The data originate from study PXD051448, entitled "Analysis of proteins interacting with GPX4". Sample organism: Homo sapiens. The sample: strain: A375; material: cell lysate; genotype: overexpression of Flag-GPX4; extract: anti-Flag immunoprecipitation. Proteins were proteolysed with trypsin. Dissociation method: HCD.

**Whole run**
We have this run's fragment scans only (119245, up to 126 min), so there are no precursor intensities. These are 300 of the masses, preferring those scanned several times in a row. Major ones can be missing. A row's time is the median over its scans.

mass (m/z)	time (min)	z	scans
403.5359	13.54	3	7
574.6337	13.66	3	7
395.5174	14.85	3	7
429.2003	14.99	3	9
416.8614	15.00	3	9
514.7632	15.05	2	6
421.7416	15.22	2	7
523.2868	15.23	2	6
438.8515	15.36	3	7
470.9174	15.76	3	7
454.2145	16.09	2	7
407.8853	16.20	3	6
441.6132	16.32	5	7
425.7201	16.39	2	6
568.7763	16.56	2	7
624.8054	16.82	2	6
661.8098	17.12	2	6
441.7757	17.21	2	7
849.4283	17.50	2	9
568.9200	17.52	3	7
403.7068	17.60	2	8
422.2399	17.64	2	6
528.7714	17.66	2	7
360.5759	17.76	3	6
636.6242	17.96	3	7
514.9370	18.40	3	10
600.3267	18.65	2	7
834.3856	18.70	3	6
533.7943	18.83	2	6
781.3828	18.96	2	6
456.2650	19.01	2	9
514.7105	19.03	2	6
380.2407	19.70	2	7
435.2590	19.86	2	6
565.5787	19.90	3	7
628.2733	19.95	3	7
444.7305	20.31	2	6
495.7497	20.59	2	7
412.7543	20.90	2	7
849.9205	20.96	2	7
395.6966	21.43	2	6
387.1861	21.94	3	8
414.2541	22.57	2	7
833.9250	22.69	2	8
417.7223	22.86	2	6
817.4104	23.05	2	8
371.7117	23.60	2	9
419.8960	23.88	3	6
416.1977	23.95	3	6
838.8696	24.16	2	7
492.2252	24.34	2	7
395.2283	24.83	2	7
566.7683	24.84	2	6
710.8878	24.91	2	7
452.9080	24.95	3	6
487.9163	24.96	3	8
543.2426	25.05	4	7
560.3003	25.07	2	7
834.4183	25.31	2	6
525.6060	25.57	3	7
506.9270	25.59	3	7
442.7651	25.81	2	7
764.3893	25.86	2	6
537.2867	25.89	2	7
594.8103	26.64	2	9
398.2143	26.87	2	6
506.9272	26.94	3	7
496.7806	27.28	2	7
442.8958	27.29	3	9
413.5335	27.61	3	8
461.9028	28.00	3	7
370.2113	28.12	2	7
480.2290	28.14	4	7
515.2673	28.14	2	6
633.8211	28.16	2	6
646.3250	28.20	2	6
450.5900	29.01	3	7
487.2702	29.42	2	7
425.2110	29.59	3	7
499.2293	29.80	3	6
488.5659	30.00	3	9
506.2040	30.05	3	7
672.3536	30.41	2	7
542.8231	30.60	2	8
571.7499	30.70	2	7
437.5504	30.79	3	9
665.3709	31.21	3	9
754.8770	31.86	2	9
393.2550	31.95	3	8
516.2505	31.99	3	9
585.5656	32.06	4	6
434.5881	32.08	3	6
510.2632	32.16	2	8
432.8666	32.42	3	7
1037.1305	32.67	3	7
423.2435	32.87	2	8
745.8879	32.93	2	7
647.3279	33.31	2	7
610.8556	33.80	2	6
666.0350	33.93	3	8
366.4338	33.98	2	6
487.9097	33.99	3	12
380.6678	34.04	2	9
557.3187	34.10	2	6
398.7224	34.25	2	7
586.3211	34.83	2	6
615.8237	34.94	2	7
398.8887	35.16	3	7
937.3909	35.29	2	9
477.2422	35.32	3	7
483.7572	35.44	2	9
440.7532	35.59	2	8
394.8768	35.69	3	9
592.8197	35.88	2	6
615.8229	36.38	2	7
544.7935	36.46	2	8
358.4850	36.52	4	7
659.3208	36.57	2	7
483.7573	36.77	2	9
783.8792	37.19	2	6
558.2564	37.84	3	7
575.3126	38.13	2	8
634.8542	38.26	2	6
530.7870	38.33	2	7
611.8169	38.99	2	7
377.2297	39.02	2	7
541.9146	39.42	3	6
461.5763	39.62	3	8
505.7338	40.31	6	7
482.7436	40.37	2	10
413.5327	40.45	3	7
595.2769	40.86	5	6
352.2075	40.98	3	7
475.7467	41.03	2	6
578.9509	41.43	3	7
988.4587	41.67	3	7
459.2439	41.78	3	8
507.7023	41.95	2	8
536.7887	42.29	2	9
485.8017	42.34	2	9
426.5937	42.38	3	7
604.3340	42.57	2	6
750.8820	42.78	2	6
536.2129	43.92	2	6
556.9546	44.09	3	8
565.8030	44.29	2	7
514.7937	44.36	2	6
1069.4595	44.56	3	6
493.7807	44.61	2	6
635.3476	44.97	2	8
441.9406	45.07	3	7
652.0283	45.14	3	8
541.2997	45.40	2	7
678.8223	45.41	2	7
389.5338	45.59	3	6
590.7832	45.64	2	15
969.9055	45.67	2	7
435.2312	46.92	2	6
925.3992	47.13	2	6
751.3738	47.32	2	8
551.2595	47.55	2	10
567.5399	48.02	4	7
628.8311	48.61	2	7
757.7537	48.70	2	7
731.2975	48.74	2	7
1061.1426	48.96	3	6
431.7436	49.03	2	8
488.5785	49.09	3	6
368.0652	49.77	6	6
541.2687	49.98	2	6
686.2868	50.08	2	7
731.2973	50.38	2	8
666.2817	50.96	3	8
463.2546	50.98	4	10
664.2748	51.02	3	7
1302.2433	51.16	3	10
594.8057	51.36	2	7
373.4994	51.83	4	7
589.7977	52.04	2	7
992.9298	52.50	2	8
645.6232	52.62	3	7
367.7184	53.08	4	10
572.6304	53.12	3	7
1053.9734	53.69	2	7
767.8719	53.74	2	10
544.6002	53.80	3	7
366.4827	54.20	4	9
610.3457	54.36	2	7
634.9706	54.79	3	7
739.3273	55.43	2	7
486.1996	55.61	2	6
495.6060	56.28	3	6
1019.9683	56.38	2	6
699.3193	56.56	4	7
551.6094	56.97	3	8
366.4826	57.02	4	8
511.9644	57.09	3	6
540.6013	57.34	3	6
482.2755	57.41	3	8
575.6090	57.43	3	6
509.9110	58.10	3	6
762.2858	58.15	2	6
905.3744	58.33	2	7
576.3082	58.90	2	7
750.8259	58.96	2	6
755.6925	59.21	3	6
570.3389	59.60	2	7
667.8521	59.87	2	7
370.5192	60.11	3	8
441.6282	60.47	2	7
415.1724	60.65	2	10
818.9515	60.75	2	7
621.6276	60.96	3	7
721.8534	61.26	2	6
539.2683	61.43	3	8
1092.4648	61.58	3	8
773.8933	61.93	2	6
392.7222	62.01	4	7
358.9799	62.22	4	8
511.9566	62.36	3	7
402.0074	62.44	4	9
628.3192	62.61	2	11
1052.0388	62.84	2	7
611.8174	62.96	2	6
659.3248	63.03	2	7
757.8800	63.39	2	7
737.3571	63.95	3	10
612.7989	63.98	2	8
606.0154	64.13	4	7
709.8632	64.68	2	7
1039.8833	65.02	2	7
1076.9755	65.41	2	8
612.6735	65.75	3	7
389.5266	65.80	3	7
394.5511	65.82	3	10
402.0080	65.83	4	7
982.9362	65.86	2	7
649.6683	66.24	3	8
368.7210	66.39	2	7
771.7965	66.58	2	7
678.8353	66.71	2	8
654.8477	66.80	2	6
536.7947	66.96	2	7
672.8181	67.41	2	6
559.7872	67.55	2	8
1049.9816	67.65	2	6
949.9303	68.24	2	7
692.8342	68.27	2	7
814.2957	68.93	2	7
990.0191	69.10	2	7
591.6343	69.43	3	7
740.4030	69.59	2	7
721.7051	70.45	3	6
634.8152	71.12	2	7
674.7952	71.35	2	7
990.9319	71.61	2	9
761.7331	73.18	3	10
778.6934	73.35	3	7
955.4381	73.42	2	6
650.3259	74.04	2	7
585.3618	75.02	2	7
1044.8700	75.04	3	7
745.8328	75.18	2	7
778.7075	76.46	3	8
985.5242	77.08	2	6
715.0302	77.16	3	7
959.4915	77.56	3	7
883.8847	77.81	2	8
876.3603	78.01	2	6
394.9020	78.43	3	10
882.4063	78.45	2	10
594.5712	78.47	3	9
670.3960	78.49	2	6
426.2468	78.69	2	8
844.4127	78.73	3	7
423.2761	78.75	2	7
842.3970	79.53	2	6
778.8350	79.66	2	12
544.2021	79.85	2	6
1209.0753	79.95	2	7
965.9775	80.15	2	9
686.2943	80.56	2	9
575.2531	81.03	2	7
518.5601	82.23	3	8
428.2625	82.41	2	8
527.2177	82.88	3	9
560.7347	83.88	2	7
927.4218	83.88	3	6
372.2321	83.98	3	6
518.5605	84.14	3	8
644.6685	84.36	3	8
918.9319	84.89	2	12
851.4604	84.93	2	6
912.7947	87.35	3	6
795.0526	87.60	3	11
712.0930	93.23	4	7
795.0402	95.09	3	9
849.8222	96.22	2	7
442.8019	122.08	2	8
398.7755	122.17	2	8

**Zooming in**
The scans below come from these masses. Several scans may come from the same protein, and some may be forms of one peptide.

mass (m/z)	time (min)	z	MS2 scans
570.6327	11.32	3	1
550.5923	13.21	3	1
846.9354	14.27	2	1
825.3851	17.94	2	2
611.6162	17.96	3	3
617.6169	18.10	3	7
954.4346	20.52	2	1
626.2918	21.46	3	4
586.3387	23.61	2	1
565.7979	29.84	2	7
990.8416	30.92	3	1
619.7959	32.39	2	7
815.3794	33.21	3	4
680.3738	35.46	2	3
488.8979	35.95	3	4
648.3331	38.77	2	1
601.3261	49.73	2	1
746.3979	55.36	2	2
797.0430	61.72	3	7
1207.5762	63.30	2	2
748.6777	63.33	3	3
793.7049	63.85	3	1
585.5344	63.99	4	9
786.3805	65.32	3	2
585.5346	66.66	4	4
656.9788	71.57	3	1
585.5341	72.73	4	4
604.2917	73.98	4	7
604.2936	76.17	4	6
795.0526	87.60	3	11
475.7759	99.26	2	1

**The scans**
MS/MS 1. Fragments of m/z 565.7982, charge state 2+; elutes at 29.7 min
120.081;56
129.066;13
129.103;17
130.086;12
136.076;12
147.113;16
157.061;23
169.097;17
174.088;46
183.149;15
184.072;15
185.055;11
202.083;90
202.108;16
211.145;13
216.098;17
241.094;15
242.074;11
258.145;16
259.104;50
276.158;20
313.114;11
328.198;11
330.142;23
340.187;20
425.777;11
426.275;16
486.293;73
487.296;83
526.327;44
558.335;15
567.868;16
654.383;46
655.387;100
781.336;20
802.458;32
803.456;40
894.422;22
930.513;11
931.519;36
Best hit: NSGAFPAPIEK [firm, 99%]
Assigned peaks: [(147.113, "y1"), (276.158, "y2"), (486.293, "y4"), (654.383, "y6"), (202.083, "b2"), (259.104, "b3"), (330.142, "b4"), (129.103, "y1-H2O"), (130.086, "y1-NH3"), (258.145, "y2-H2O"), (184.072, "b2-H2O"), (185.055, "b2-NH3"), (241.094, "b3-H2O"), (313.114, "b4-NH3"), (174.088, "a2"), (129.066, "internal GA"), (169.097, "internal PA"), (183.149, "internal PI-CO"), (211.145, "internal PI"), (216.098, "internal SGA"), (340.187, "internal PIE"), (120.081, "immonium F")]

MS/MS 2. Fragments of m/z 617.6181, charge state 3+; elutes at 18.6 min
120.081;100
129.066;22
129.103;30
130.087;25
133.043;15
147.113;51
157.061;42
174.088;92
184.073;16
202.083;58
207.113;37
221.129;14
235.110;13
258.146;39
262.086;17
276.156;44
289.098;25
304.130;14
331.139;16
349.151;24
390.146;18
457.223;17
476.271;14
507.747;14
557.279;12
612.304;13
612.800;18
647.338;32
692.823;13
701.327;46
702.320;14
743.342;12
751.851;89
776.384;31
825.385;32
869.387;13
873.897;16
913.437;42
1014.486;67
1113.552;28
Best hit: NSFTC(+57.02)QVTHEGNTVEK [firm, 99%]
Assigned peaks: [(147.113, "y1"), (276.156, "y2"), (476.271, "y4"), (647.338, "y6"), (776.384, "y7"), (913.437, "y8"), (457.223, "y8++"), (1014.486, "y9"), (507.747, "y9++"), (1113.552, "y10"), (557.279, "y10++"), (701.327, "y12++"), (751.851, "y13++"), (825.385, "y14++"), (202.083, "b2"), (349.151, "b3"), (129.103, "y1-H2O"), (130.087, "y1-NH3"), (258.146, "y2-H2O"), (612.304, "y11-H2O++"), (612.800, "y11-NH3++"), (743.342, "y13-NH3++"), (184.073, "b2-H2O"), (331.139, "b3-H2O"), (174.088, "a2"), (207.113, "internal SF-CO"), (235.110, "internal SF"), (262.086, "internal TC(+57.02)"), (289.098, "internal C(+57.02)Q"), (390.146, "internal TC(+57.02)Q"), (120.081, "immonium F"), (133.043, "immonium C(cam)")]

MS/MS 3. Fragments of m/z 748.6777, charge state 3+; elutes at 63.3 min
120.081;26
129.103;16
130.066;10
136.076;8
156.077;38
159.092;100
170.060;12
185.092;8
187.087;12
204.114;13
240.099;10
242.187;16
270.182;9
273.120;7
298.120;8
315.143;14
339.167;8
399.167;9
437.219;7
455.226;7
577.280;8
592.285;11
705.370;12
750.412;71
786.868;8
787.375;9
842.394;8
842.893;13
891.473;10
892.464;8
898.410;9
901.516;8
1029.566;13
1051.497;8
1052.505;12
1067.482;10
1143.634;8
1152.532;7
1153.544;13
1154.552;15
Best hit: ETWQQGNTFTC(+57.02)SVLHEGLH [good, 90%]
Assigned peaks: [(156.077, "y1"), (455.226, "y4"), (592.285, "y5"), (705.370, "y6"), (891.473, "y8"), (1051.497, "y9"), (437.219, "y4-H2O"), (399.167, "b3-H2O"), (273.120, "internal GNT"), (120.081, "immonium F"), (159.092, "immonium W")]

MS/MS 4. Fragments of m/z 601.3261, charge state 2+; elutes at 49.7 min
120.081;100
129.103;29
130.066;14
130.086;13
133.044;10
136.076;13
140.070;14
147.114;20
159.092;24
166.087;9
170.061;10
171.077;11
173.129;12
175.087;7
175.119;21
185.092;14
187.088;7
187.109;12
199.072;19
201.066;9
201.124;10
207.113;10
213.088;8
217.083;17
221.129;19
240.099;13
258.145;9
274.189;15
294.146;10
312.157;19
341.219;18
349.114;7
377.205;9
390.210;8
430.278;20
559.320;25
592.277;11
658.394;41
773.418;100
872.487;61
Best hit: ESIVDVEGVVR [firm, 99%]
Protein: Aspartate--tRNA ligase, cytoplasmic (DARS1, P14868)
Assigned peaks: [(175.119, "y1"), (274.189, "y2"), (430.278, "y4"), (559.320, "y5"), (658.394, "y6"), (773.418, "y7"), (872.487, "y8"), (217.083, "b2"), (199.072, "b2-H2O"), (312.157, "b3-H2O"), (173.129, "internal SI-CO"), (201.124, "internal SI")]

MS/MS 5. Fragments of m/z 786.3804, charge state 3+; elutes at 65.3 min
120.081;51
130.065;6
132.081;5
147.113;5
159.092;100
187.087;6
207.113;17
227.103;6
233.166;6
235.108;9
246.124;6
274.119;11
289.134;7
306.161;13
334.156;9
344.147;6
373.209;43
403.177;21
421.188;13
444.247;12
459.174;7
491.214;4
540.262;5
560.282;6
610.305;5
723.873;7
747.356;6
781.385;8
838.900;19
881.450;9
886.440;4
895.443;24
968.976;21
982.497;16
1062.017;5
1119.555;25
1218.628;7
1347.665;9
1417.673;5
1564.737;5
Best hit: FSWFIDDVEVHTAQTHAPEK [firm, 99%]
Assigned peaks: [(147.113, "y1"), (373.209, "y3"), (444.247, "y4"), (881.450, "y8"), (982.497, "y9"), (1119.555, "y10"), (560.282, "y10++"), (1218.628, "y11"), (1347.665, "y12"), (723.873, "y13++"), (781.385, "y14++"), (838.900, "y15++"), (895.443, "y16++"), (968.976, "y17++"), (1062.017, "y18++"), (235.108, "b2"), (421.188, "b3"), (886.440, "y16-H2O++"), (403.177, "b3-H2O"), (207.113, "a2"), (227.103, "internal PE"), (246.124, "internal SW-CO"), (274.119, "internal SW"), (306.161, "internal WF-CO"), (334.156, "internal WF"), (344.147, "internal IDD"), (459.174, "internal DDVE"), (491.214, "internal FIDD"), (120.081, "immonium F"), (159.092, "immonium W")]

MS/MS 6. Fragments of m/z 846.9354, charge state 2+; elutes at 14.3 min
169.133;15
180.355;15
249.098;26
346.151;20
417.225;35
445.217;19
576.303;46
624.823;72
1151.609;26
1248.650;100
Best hit: Q(-17.03)HPVPPPAQNQNQVR [tentative, 40%]
Protein: Zyxin (ZYX, Q15942), if the peptide is right
Assigned peaks: [(1151.609, "y10"), (576.303, "y10++"), (1248.650, "y11"), (624.823, "y11++"), (249.098, "b2"), (346.151, "b3"), (445.217, "b4"), (417.225, "a4")]

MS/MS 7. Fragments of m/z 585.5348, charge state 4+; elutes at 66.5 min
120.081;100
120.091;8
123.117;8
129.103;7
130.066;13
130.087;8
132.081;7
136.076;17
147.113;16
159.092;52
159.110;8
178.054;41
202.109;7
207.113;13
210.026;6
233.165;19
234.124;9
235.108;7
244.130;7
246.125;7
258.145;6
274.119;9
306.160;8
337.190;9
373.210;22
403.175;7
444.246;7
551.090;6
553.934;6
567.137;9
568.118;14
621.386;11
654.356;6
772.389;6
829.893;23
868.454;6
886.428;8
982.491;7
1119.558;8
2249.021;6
Best hit: FSWFIDD(-18.01)VEVHTAQTHAPEK [speculative, 20%]; alternatively FSWFIDDVE(-18.01)VHTAQTHAPEK [speculative, 10%]; alternatively FSWFID(-18.01)DVEVHTAQTHAPEK [speculative, 5%]
Same sequence; the site is what is uncertain.
Assigned peaks for the first candidate: [(147.113, "y1"), (373.210, "y3"), (444.246, "y4"), (982.491, "y9"), (1119.558, "y10"), (829.893, "y15++"), (886.428, "y16++"), (235.108, "b2"), (129.103, "y1-H2O"), (130.087, "y1-NH3"), (258.145, "y2-H2O"), (130.066, "y2-NH3++"), (403.175, "b3-H2O"), (207.113, "a2"), (246.125, "internal SW-CO"), (274.119, "internal SW"), (120.081, "immonium F"), (159.092, "immonium W")]

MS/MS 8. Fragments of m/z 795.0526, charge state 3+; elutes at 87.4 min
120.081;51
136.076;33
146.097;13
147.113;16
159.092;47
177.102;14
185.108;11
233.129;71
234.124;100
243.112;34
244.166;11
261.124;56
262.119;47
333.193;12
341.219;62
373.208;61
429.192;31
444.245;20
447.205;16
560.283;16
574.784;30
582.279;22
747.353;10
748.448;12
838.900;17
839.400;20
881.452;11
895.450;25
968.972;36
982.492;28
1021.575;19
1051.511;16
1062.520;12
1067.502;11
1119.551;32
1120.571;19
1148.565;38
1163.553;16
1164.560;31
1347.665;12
Compared with scan 5, this peptide measures about 26.02 Da heavier. The peaks in common include that scan's y8, y9, y10, y10++, y12, y15++, y16++ and y17++. Moved by the same mass: that scan's b2 to 261.124, b3 to 447.205.
Best hit: (+26.02)-FSWFIDDVEVHTAQTHAPEK [fair, 80%]
Assigned peaks: [(147.113, "y1"), (373.208, "y3"), (444.245, "y4"), (881.452, "y8"), (982.492, "y9"), (1119.551, "y10"), (560.283, "y10++"), (1347.665, "y12"), (838.900, "y15++"), (895.450, "y16++"), (968.972, "y17++"), (261.124, "b2"), (447.205, "b3"), (243.112, "b2-H2O"), (429.192, "b3-H2O"), (146.097, "a1"), (233.129, "a2"), (120.081, "immonium F"), (159.092, "immonium W"), (839.400, "y15++ isotope")]

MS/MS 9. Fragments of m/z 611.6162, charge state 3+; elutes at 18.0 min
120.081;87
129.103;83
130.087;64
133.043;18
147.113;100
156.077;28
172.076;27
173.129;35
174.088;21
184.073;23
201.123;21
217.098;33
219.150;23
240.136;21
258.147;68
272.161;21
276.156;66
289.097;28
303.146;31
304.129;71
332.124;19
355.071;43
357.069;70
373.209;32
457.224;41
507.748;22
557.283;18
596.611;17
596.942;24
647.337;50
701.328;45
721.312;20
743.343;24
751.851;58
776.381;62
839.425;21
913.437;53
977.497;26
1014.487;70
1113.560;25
Relative to scan 2, this peptide measures about 18.01 Da lighter. Recurring here: that scan's y8, y8++, y9, y9++, y10, y10++, y12++ and y13++. Shifted by that mass: that scan's b2 to 184.073.
Best hit: NS(-18.01)FTC(+57.02)QVTHEGNTVEK [good, 85%]
Assigned peaks: [(147.113, "y1"), (276.156, "y2"), (647.337, "y6"), (776.381, "y7"), (913.437, "y8"), (457.224, "y8++"), (1014.487, "y9"), (507.748, "y9++"), (1113.560, "y10"), (557.283, "y10++"), (701.328, "y12++"), (751.851, "y13++"), (184.073, "b2"), (129.103, "y1-H2O"), (130.087, "y1-NH3"), (258.147, "y2-H2O"), (743.343, "y13-NH3++"), (156.077, "a2"), (303.146, "a3"), (173.129, "internal VT-CO"), (201.123, "internal VT"), (217.098, "internal S(-18.01)F"), (289.097, "internal C(+57.02)Q"), (120.081, "immonium F"), (133.043, "immonium C(cam)")]

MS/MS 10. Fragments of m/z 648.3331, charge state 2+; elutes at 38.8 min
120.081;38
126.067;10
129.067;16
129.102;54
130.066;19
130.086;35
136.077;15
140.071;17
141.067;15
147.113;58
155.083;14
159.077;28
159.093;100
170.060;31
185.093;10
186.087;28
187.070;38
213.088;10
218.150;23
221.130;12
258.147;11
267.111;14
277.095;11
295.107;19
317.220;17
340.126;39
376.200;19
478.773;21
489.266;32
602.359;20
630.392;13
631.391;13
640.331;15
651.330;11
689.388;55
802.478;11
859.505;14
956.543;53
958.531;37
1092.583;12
Best hit: GEH(+15.99)PGLSIGDVAK [good, 90%]
Protein: High mobility group protein B1 (HMGB1, P09429) (or a close relative)
Assigned peaks: [(147.113, "y1"), (218.150, "y2"), (317.220, "y3"), (489.266, "y5"), (602.359, "y6"), (689.388, "y7"), (802.478, "y8"), (859.505, "y9"), (956.543, "y10"), (478.773, "y10++"), (187.070, "b2"), (340.126, "b3"), (129.102, "y1-H2O"), (130.086, "y1-NH3"), (1092.583, "y11-NH3"), (159.077, "a2"), (155.083, "internal PG"), (258.147, "internal GLS")]

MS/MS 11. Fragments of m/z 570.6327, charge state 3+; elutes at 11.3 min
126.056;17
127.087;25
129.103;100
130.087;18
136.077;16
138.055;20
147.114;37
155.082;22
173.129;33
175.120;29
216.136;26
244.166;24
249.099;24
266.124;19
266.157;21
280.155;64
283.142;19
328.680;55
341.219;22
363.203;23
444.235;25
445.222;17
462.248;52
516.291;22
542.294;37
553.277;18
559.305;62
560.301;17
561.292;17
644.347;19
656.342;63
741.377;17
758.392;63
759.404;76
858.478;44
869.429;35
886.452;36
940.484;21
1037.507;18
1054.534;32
Best hit: QHPVPPPAQNQNQVR [firm, 99%]
Protein: Zyxin (ZYX, Q15942)
Assigned peaks: [(175.120, "y1"), (516.291, "y4"), (644.347, "y5"), (758.392, "y6"), (886.452, "y7"), (1054.534, "y9"), (266.124, "b2"), (462.248, "b4"), (559.305, "b5"), (280.155, "b5++"), (656.342, "b6"), (328.680, "b6++"), (741.377, "y6-NH3"), (869.429, "y7-NH3"), (1037.507, "y9-NH3"), (249.099, "b2-NH3"), (444.235, "b4-H2O"), (445.222, "b4-NH3"), (363.203, "internal PPPA")]

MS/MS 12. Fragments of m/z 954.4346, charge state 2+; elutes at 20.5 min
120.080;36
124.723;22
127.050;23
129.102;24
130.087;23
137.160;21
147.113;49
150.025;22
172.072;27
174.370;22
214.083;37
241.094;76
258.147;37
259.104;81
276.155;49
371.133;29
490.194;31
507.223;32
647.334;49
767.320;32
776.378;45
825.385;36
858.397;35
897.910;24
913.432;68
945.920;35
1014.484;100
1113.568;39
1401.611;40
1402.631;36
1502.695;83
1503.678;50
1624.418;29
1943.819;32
Relative to scan 2, the neutral mass is about 57.02 Da heavier. Recurring here: scan 2's y1, y2, y6, y7, y8, y9, y10 and y14++. Moved by the same mass: scan 2's b2 to 259.104.
Best hit: (+57.02)-NSFTC(+57.02)QVTHEGNTVEK [good, 85%]
Assigned peaks: [(147.113, "y1"), (276.155, "y2"), (647.334, "y6"), (776.378, "y7"), (913.432, "y8"), (1014.484, "y9"), (1113.568, "y10"), (1502.695, "y13"), (825.385, "y14++"), (172.072, "b1"), (259.104, "b2"), (507.223, "b4"), (767.320, "b13++"), (129.102, "y1-H2O"), (130.087, "y1-NH3"), (258.147, "y2-H2O"), (241.094, "b2-H2O"), (490.194, "b4-NH3"), (945.920, "p-NH3++"), (120.080, "immonium F")]

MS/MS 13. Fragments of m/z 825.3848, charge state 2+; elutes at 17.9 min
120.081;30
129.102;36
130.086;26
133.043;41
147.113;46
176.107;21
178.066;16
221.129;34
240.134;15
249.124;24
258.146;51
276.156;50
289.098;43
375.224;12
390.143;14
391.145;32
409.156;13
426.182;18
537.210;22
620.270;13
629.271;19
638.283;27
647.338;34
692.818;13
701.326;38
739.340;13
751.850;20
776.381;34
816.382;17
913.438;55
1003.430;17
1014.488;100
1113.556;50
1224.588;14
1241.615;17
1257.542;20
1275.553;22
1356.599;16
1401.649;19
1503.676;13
Against scan 2, this peptide measures about 201.08 Da lighter. The peaks in common include that scan's y2, y6, y7, y8, y9, y10, y12++ and y13++.
Best hit: FTC(+57.02)QVTHEGNTVEK [firm, 99%]
Assigned peaks: [(147.113, "y1"), (276.156, "y2"), (375.224, "y3"), (647.338, "y6"), (776.381, "y7"), (913.438, "y8"), (1014.488, "y9"), (1113.556, "y10"), (1241.615, "y11"), (1401.649, "y12"), (701.326, "y12++"), (751.850, "y13++"), (249.124, "b2"), (409.156, "b3"), (537.210, "b4"), (1003.430, "b8"), (1275.553, "b11"), (638.283, "b11++"), (129.102, "y1-H2O"), (130.086, "y1-NH3"), (258.146, "y2-H2O"), (1224.588, "y11-NH3"), (692.818, "y12-NH3++"), (391.145, "b3-H2O"), (1257.542, "b11-H2O"), (629.271, "b11-H2O++"), (1356.599, "b12-H2O"), (221.129, "a2"), (816.382, "p-H2O++"), (289.098, "internal C(+57.02)Q"), (390.143, "internal TC(+57.02)Q"), (120.081, "immonium F"), (133.043, "immonium C(cam)")]

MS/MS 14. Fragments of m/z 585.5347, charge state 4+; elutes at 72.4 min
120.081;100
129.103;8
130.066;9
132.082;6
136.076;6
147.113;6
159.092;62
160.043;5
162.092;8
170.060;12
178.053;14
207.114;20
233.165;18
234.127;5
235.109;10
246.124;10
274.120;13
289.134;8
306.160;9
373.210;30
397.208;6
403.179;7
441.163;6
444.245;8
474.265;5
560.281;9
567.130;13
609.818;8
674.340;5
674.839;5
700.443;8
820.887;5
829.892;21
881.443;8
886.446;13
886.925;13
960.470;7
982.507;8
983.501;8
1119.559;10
Best hit: FSWFID(-18.01)DVEVHTAQTHAPEK [tentative, 45%]; alternatively FSWFIDD(-18.01)VEVHTAQTHAPEK [tentative, 45%]
Same sequence; the site is what is uncertain.
Assigned peaks for the first candidate: [(147.113, "y1"), (373.210, "y3"), (444.245, "y4"), (881.443, "y8"), (982.507, "y9"), (1119.559, "y10"), (560.281, "y10++"), (609.818, "y11++"), (674.340, "y12++"), (829.892, "y15++"), (886.446, "y16++"), (235.109, "b2"), (129.103, "y1-H2O"), (130.066, "y2-NH3++"), (403.179, "b3-H2O"), (820.887, "b14-NH3++"), (207.114, "a2"), (246.124, "internal SW-CO"), (274.120, "internal SW"), (306.160, "internal HAP"), (441.163, "internal D(-18.01)DVE"), (120.081, "immonium F"), (159.092, "immonium W"), (674.839, "y12++ isotope"), (983.501, "y9 isotope")]

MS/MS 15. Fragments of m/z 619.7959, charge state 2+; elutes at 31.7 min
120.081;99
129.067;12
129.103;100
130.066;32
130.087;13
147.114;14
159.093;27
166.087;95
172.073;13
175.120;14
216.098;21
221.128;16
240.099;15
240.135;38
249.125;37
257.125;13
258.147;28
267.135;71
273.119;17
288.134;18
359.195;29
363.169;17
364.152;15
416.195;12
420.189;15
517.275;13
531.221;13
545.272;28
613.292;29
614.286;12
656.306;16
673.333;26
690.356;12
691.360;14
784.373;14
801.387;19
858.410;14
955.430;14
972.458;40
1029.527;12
Best hit: KETWQQGNTF [firm, 99%]
Assigned peaks: [(166.087, "y1"), (267.135, "y2"), (258.147, "b2"), (359.195, "b3"), (545.272, "b4"), (673.333, "b5"), (801.387, "b6"), (858.410, "b7"), (972.458, "b8"), (249.125, "y2-H2O"), (363.169, "y3-H2O"), (364.152, "y3-NH3"), (420.189, "y4-H2O"), (240.135, "b2-H2O"), (656.306, "b5-NH3"), (784.373, "b6-NH3"), (955.430, "b8-NH3"), (172.073, "internal GN"), (216.098, "internal NT"), (257.125, "internal QQ"), (273.119, "internal GNT"), (288.134, "internal TW"), (416.195, "internal TWQ"), (120.081, "immonium F"), (159.093, "immonium W")]

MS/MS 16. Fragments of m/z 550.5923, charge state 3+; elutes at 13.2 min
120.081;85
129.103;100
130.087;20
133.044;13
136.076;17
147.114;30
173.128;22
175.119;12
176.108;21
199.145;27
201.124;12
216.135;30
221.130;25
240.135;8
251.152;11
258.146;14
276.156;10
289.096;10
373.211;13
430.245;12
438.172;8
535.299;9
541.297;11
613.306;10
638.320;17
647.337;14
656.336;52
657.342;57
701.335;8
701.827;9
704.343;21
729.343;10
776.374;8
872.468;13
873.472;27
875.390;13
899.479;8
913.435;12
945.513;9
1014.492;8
Same neutral mass as scan 13, at another charge, but 5 min earlier. Shared peaks include scan 13's y1, y2, y6, y7, y8, y9 and y12++.
Best hit: FTC(+57.02)QVTHEGNTVEK [firm, 99%]
Assigned peaks: [(147.114, "y1"), (276.156, "y2"), (647.337, "y6"), (776.374, "y7"), (913.435, "y8"), (1014.492, "y9"), (701.335, "y12++"), (129.103, "y1-H2O"), (130.087, "y1-NH3"), (258.146, "y2-H2O"), (221.130, "a2"), (438.172, "internal HEGN"), (120.081, "immonium F"), (133.044, "immonium C(cam)")]

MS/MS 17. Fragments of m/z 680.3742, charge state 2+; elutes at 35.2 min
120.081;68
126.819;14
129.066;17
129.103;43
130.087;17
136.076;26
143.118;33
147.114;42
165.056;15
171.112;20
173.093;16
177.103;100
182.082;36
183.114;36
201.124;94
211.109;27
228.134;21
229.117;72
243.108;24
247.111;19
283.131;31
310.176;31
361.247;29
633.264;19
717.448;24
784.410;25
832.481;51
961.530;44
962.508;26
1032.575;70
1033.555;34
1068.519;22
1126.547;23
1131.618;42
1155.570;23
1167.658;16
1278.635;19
Best hit: EVVAEDGTVVTIK [firm, 99%]
Protein: Kelch domain-containing protein 4 (KLHDC4, Q8TBB5)
Assigned peaks: [(147.114, "y1"), (361.247, "y3"), (717.448, "y7"), (832.481, "y8"), (961.530, "y9"), (1032.575, "y10"), (1131.618, "y11"), (229.117, "b2"), (129.103, "y1-H2O"), (130.087, "y1-NH3"), (211.109, "b2-H2O"), (310.176, "b3-H2O"), (201.124, "a2"), (143.118, "internal VA-CO"), (171.112, "internal VA")]

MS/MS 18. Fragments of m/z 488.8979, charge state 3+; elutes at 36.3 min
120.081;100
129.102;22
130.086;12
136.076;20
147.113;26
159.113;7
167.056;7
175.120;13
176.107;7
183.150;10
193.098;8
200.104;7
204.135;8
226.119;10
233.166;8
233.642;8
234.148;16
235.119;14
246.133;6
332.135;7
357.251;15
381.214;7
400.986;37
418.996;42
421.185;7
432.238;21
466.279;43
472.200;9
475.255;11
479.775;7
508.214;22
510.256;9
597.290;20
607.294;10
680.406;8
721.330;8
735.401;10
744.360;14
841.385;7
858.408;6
Best hit: HPDASVNFSEFSK [firm, 99%]
Protein: High mobility group protein B1 (HMGB1, P09429)
Assigned peaks: [(147.113, "y1"), (234.148, "y2"), (381.214, "y3"), (510.256, "y4"), (597.290, "y5"), (744.360, "y6"), (858.408, "y7"), (235.119, "b2"), (421.185, "b4"), (508.214, "b5"), (607.294, "b6"), (721.330, "b7"), (129.102, "y1-H2O"), (130.086, "y1-NH3"), (841.385, "y7-NH3"), (332.135, "b3-H2O"), (120.081, "immonium F")]

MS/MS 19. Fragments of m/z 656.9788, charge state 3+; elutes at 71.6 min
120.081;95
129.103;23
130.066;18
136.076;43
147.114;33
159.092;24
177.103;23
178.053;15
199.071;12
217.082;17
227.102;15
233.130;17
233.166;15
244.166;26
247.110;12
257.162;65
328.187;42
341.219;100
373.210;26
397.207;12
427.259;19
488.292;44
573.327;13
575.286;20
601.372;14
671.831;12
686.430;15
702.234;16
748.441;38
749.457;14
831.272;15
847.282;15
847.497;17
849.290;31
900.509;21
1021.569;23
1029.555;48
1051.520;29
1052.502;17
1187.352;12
Best hit: PC(+57.02)GC(+57.02)TGSEVSSVFIFPPK [firm, 99%]
Assigned peaks: [(147.114, "y1"), (244.166, "y2"), (341.219, "y3"), (488.292, "y4"), (601.372, "y5"), (748.441, "y6"), (1021.569, "y9"), (849.290, "b8"), (129.103, "y1-H2O"), (702.234, "b7-H2O"), (831.272, "b8-H2O"), (199.071, "internal SE-H2O"), (217.082, "internal SE"), (373.210, "internal VSSV"), (120.081, "immonium F")]

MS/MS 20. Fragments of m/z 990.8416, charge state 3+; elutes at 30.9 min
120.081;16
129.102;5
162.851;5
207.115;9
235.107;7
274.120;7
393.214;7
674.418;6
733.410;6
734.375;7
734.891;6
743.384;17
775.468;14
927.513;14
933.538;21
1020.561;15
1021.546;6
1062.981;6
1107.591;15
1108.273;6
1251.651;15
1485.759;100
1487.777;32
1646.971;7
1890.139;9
Best hit: no reliable match

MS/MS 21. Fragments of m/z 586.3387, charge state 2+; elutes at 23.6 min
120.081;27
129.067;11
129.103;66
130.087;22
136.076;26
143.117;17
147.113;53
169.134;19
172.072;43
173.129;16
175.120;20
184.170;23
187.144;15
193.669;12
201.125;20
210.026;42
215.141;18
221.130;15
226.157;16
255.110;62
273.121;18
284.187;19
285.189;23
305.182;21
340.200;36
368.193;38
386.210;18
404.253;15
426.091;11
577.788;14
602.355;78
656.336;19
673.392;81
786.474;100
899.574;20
Best hit: (+57.02)-GGTILAPTVSAK [fair, 70%]
Protein: Probable ATP-dependent RNA helicase DDX46 (DDX46, Q7L014), if the peptide is right
Assigned peaks: [(147.113, "y1"), (305.182, "y3"), (404.253, "y4"), (602.355, "y6"), (673.392, "y7"), (786.474, "y8"), (899.574, "y9"), (172.072, "b2"), (273.121, "b3"), (386.210, "b4"), (129.103, "y1-H2O"), (130.087, "y1-NH3"), (201.125, "y2-NH3"), (255.110, "b3-H2O"), (368.193, "b4-H2O"), (187.144, "internal TI-CO"), (215.141, "internal TI")]

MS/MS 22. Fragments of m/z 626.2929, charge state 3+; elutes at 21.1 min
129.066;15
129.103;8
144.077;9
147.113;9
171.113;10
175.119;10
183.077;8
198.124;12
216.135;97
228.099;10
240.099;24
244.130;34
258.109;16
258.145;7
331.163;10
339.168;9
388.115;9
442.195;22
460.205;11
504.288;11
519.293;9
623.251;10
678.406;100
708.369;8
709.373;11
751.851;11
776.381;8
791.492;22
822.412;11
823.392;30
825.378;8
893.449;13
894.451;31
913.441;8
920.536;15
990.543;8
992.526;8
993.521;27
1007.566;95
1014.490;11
Best hit: (+26.02)-NSFTC(+57.02)QVTHEGNTVEK [speculative, 35%]
Assigned peaks: [(147.113, "y1"), (776.381, "y7"), (913.441, "y8"), (1014.490, "y9"), (751.851, "y13++"), (825.378, "y14++"), (228.099, "b2"), (129.103, "y1-H2O"), (258.145, "y2-H2O")]

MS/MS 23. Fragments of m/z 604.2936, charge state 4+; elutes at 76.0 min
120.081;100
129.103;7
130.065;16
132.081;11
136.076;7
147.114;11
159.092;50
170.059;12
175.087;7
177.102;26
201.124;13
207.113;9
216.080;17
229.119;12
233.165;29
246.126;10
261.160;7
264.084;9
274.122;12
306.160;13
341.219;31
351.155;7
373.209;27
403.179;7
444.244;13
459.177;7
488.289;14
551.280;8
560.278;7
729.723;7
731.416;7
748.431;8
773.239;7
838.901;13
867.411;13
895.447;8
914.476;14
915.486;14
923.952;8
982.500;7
Best hit: (+57.02)-FSWFIDDVEVHTAQTHAPEK [speculative, 15%]; alternatively FSWFID(+57.02)DVEVHTAQTHAPEK [speculative, 5%]; alternatively FSWFIDD(+57.02)VEVHTAQTHAPEK [speculative, 5%]; alternatively FSWFIDDVE(+57.02)VHTAQTHAPEK [speculative, 5%]
Same sequence; the site is what is uncertain.
Assigned peaks for the first candidate: [(147.114, "y1"), (373.209, "y3"), (444.244, "y4"), (982.500, "y9"), (560.278, "y10++"), (838.901, "y15++"), (895.447, "y16++"), (129.103, "y1-H2O"), (551.280, "y10-H2O++"), (274.122, "b2-H2O"), (177.102, "a1"), (201.124, "internal ID-CO"), (229.119, "internal ID"), (233.165, "internal FI-CO"), (261.160, "internal FI"), (306.160, "internal HAP"), (459.177, "internal DDVE"), (120.081, "immonium F"), (159.092, "immonium W")]

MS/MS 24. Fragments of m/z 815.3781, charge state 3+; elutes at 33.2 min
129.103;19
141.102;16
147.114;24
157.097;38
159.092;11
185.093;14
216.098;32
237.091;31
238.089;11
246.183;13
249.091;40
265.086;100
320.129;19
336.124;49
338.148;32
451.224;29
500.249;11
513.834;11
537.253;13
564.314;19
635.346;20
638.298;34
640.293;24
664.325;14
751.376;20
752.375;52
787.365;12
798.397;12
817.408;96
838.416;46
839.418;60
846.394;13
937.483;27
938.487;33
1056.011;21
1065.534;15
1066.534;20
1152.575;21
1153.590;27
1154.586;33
Best hit: TMSPTKEEMTQNEVSITC(+57.02)MVK [good, 90%]
Assigned peaks: [(147.114, "y1"), (246.183, "y2"), (537.253, "y4"), (638.298, "y5"), (751.376, "y6"), (838.416, "y7"), (937.483, "y8"), (1066.534, "y9"), (320.129, "b3"), (129.103, "y1-H2O")]

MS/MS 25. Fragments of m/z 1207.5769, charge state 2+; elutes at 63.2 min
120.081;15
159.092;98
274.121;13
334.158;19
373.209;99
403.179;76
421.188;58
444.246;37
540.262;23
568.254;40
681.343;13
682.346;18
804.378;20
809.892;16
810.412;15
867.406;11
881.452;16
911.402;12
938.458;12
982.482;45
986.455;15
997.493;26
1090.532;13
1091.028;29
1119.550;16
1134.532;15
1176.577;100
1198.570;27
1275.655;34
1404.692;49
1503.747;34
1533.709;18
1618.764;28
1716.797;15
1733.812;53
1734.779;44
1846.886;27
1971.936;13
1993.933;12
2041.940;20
Relative to scan 5, this peptide measures about 57.02 Da heavier. The peaks in common include scan 5's b3, y3, y4, y8 and y9. Moved by the same mass, divided by the ion's charge: scan 5's y10 to 1176.577, y11 to 1275.655, y12 to 1404.692, y14++ to 809.892, y15++ to 867.406.
Best hit: FSWFIDDVEVH(+57.02)TAQTHAPEK [fair, 75%]
Assigned peaks: [(373.209, "y3"), (444.246, "y4"), (682.346, "y6"), (810.412, "y7"), (881.452, "y8"), (982.482, "y9"), (1176.577, "y10"), (1275.655, "y11"), (1404.692, "y12"), (1503.747, "y13"), (1618.764, "y14"), (809.892, "y14++"), (1733.812, "y15"), (867.406, "y15++"), (1846.886, "y16"), (1993.933, "y17"), (997.493, "y17++"), (1090.532, "y18++"), (421.188, "b3"), (568.254, "b4"), (681.343, "b5"), (911.402, "b7"), (1533.709, "b12"), (2041.940, "b17"), (1134.532, "b19++"), (1716.797, "y15-NH3"), (403.179, "b3-H2O"), (540.262, "a4"), (1198.570, "p-H2O++"), (274.121, "internal SW"), (334.158, "internal WF"), (120.081, "immonium F"), (159.092, "immonium W"), (1091.028, "y18++ isotope")]

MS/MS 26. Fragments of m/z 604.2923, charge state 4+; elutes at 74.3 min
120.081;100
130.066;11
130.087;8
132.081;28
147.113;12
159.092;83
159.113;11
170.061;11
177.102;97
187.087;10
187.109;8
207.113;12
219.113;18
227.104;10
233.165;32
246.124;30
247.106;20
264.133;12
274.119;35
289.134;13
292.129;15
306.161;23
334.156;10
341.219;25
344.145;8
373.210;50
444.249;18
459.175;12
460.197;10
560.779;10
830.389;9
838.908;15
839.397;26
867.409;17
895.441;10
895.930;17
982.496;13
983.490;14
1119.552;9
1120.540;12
Best hit: unassigned

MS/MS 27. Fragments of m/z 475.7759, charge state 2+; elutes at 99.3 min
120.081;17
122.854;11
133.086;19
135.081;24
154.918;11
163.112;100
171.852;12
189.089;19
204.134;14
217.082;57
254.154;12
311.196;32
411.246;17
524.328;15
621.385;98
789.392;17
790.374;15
Best hit: SELPIVHR [firm, 99%]
Assigned peaks: [(411.246, "y3"), (524.328, "y4"), (621.385, "y5"), (311.196, "y5++"), (217.082, "b2"), (254.154, "y4-NH3++"), (189.089, "a2")]

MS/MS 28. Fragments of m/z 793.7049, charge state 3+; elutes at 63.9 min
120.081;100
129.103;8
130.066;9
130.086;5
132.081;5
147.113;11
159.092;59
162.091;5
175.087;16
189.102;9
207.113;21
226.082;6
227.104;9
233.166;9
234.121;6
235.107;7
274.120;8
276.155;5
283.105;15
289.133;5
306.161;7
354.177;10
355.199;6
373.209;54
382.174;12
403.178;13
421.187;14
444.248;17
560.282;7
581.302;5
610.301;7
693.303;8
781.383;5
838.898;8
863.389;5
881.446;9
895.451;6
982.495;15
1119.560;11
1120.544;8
Best hit: unassigned

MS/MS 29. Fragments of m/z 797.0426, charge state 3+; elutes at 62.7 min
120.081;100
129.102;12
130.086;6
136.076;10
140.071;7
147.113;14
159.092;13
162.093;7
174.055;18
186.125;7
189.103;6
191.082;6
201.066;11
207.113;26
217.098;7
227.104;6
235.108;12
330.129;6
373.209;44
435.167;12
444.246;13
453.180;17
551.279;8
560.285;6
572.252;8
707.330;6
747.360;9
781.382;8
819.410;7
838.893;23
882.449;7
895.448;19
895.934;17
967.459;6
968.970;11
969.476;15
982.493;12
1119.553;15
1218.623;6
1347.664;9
Against scan 5, the neutral mass is about 31.99 Da heavier. The peaks in common include scan 5's y10, y10++, y11, y12, y14++, y15++, y16++ and y17++. Moved by the same mass: scan 5's b3 to 453.180.
Best hit: FSW(+31.99)FIDDVEVHTAQTHAPEK [good, 90%]
Assigned peaks: [(147.113, "y1"), (373.209, "y3"), (444.246, "y4"), (982.493, "y9"), (1119.553, "y10"), (560.285, "y10++"), (1218.623, "y11"), (1347.664, "y12"), (781.382, "y14++"), (838.893, "y15++"), (895.448, "y16++"), (968.970, "y17++"), (235.108, "b2"), (453.180, "b3"), (129.102, "y1-H2O"), (130.086, "y1-NH3"), (551.279, "y10-H2O++"), (217.098, "b2-H2O"), (435.167, "b3-H2O"), (207.113, "a2"), (227.104, "internal PE"), (330.129, "internal DDV"), (120.081, "immonium F"), (159.092, "immonium W"), (969.476, "y17++ isotope")]

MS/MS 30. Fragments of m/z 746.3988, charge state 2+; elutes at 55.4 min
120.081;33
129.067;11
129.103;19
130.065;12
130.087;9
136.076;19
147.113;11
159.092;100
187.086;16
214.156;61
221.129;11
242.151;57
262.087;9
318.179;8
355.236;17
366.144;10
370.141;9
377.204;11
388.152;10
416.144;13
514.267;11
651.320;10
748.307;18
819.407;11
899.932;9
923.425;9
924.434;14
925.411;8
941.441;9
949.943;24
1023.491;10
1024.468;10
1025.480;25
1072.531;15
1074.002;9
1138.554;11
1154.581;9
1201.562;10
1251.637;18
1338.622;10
Best hit: (+57.02)-ALLLTGDFSQAGNK [good, 85%]
Protein: Large ribosomal subunit protein mL46 (MRPL46, Q9H2W6)
Assigned peaks: [(147.113, "y1"), (318.179, "y3"), (923.425, "y9"), (1024.468, "y10"), (129.067, "b1"), (242.151, "b2"), (355.236, "b3"), (129.103, "y1-H2O"), (130.087, "y1-NH3"), (214.156, "a2"), (120.081, "immonium F")]

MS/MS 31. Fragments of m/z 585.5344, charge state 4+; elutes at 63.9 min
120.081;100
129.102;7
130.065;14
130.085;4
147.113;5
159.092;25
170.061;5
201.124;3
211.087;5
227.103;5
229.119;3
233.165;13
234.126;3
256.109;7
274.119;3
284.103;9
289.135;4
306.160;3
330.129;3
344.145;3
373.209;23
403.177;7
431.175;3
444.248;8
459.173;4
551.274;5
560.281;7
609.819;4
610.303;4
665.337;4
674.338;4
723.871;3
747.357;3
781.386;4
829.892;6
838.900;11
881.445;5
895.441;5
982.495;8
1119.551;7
Compared with scan 5, the neutral mass is about 18.01 Da lighter. The peaks in common include scan 5's y8, y9, y10, y10++, y13++, y14++, y15++ and y16++. Shifted by that mass: that scan's b3 to 403.177.
Best hit: FS(-18.01)WFIDDVEVHTAQTHAPEK [fair, 80%]
Assigned peaks: [(147.113, "y1"), (373.209, "y3"), (444.248, "y4"), (881.445, "y8"), (982.495, "y9"), (1119.551, "y10"), (560.281, "y10++"), (609.819, "y11++"), (674.338, "y12++"), (723.871, "y13++"), (781.386, "y14++"), (838.900, "y15++"), (895.441, "y16++"), (403.177, "b3"), (129.102, "y1-H2O"), (130.085, "y1-NH3"), (551.274, "y10-H2O++"), (829.892, "y15-H2O++"), (201.124, "internal ID-CO"), (227.103, "internal PE"), (229.119, "internal ID"), (256.109, "internal S(-18.01)W"), (330.129, "internal DDV"), (344.145, "internal IDD"), (459.173, "internal DDVE"), (120.081, "immonium F"), (159.092, "immonium W")]

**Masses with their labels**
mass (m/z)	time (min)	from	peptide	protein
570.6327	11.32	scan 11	QHPVPPPAQNQNQVR	ZYX
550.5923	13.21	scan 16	FTC(+57.02)QVTHEGNTVEK	-
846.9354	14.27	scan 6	Q(-17.03)HPVPPPAQNQNQVR (only a guess)	ZYX, if the peptide is right
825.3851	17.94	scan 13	FTC(+57.02)QVTHEGNTVEK	-
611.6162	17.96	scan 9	NS(-18.01)FTC(+57.02)QVTHEGNTVEK	-
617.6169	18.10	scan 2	NSFTC(+57.02)QVTHEGNTVEK	-
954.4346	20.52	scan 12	(+57.02)-NSFTC(+57.02)QVTHEGNTVEK	-
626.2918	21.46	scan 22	(+26.02)-NSFTC(+57.02)QVTHEGNTVEK (only a guess)	-
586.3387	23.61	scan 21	(+57.02)-GGTILAPTVSAK (uncertain)	DDX46, if the peptide is right
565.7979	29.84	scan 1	NSGAFPAPIEK	-
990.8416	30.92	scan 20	unknown	-
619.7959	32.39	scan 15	KETWQQGNTF	-
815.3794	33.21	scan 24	TMSPTKEEMTQNEVSITC(+57.02)MVK	-
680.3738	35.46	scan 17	EVVAEDGTVVTIK	KLHDC4
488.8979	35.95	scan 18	HPDASVNFSEFSK	HMGB1
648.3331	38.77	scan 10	GEH(+15.99)PGLSIGDVAK	HMGB1 (or a close relative)
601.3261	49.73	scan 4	ESIVDVEGVVR	DARS1
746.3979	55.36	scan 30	(+57.02)-ALLLTGDFSQAGNK	MRPL46
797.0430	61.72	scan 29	FSW(+31.99)FIDDVEVHTAQTHAPEK	-
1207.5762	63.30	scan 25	FSWFIDDVEVH(+57.02)TAQTHAPEK (uncertain)	-
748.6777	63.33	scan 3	ETWQQGNTFTC(+57.02)SVLHEGLH	-
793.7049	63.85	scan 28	unknown	-
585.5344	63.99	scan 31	FS(-18.01)WFIDDVEVHTAQTHAPEK (uncertain)	-
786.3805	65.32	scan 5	FSWFIDDVEVHTAQTHAPEK	-
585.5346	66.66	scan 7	FSWFIDD(-18.01)VEVHTAQTHAPEK (only a guess)	-
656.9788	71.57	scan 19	PC(+57.02)GC(+57.02)TGSEVSSVFIFPPK	-
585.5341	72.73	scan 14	FSWFID(-18.01)DVEVHTAQTHAPEK (site uncertain)	-
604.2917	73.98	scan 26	unknown	-
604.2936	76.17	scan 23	(+57.02)-FSWFIDDVEVHTAQTHAPEK (only a guess)	-
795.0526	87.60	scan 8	(+26.02)-FSWFIDDVEVHTAQTHAPEK (uncertain)	-
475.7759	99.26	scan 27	SELPIVHR	-

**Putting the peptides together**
- Scans 10 and 18: 2 peptides of High mobility group protein B1 (HMGB1, P09429). These scans cover residues 31-43 and 115-127 of its 215 residues. 1 of the peptides could also come from a close relative.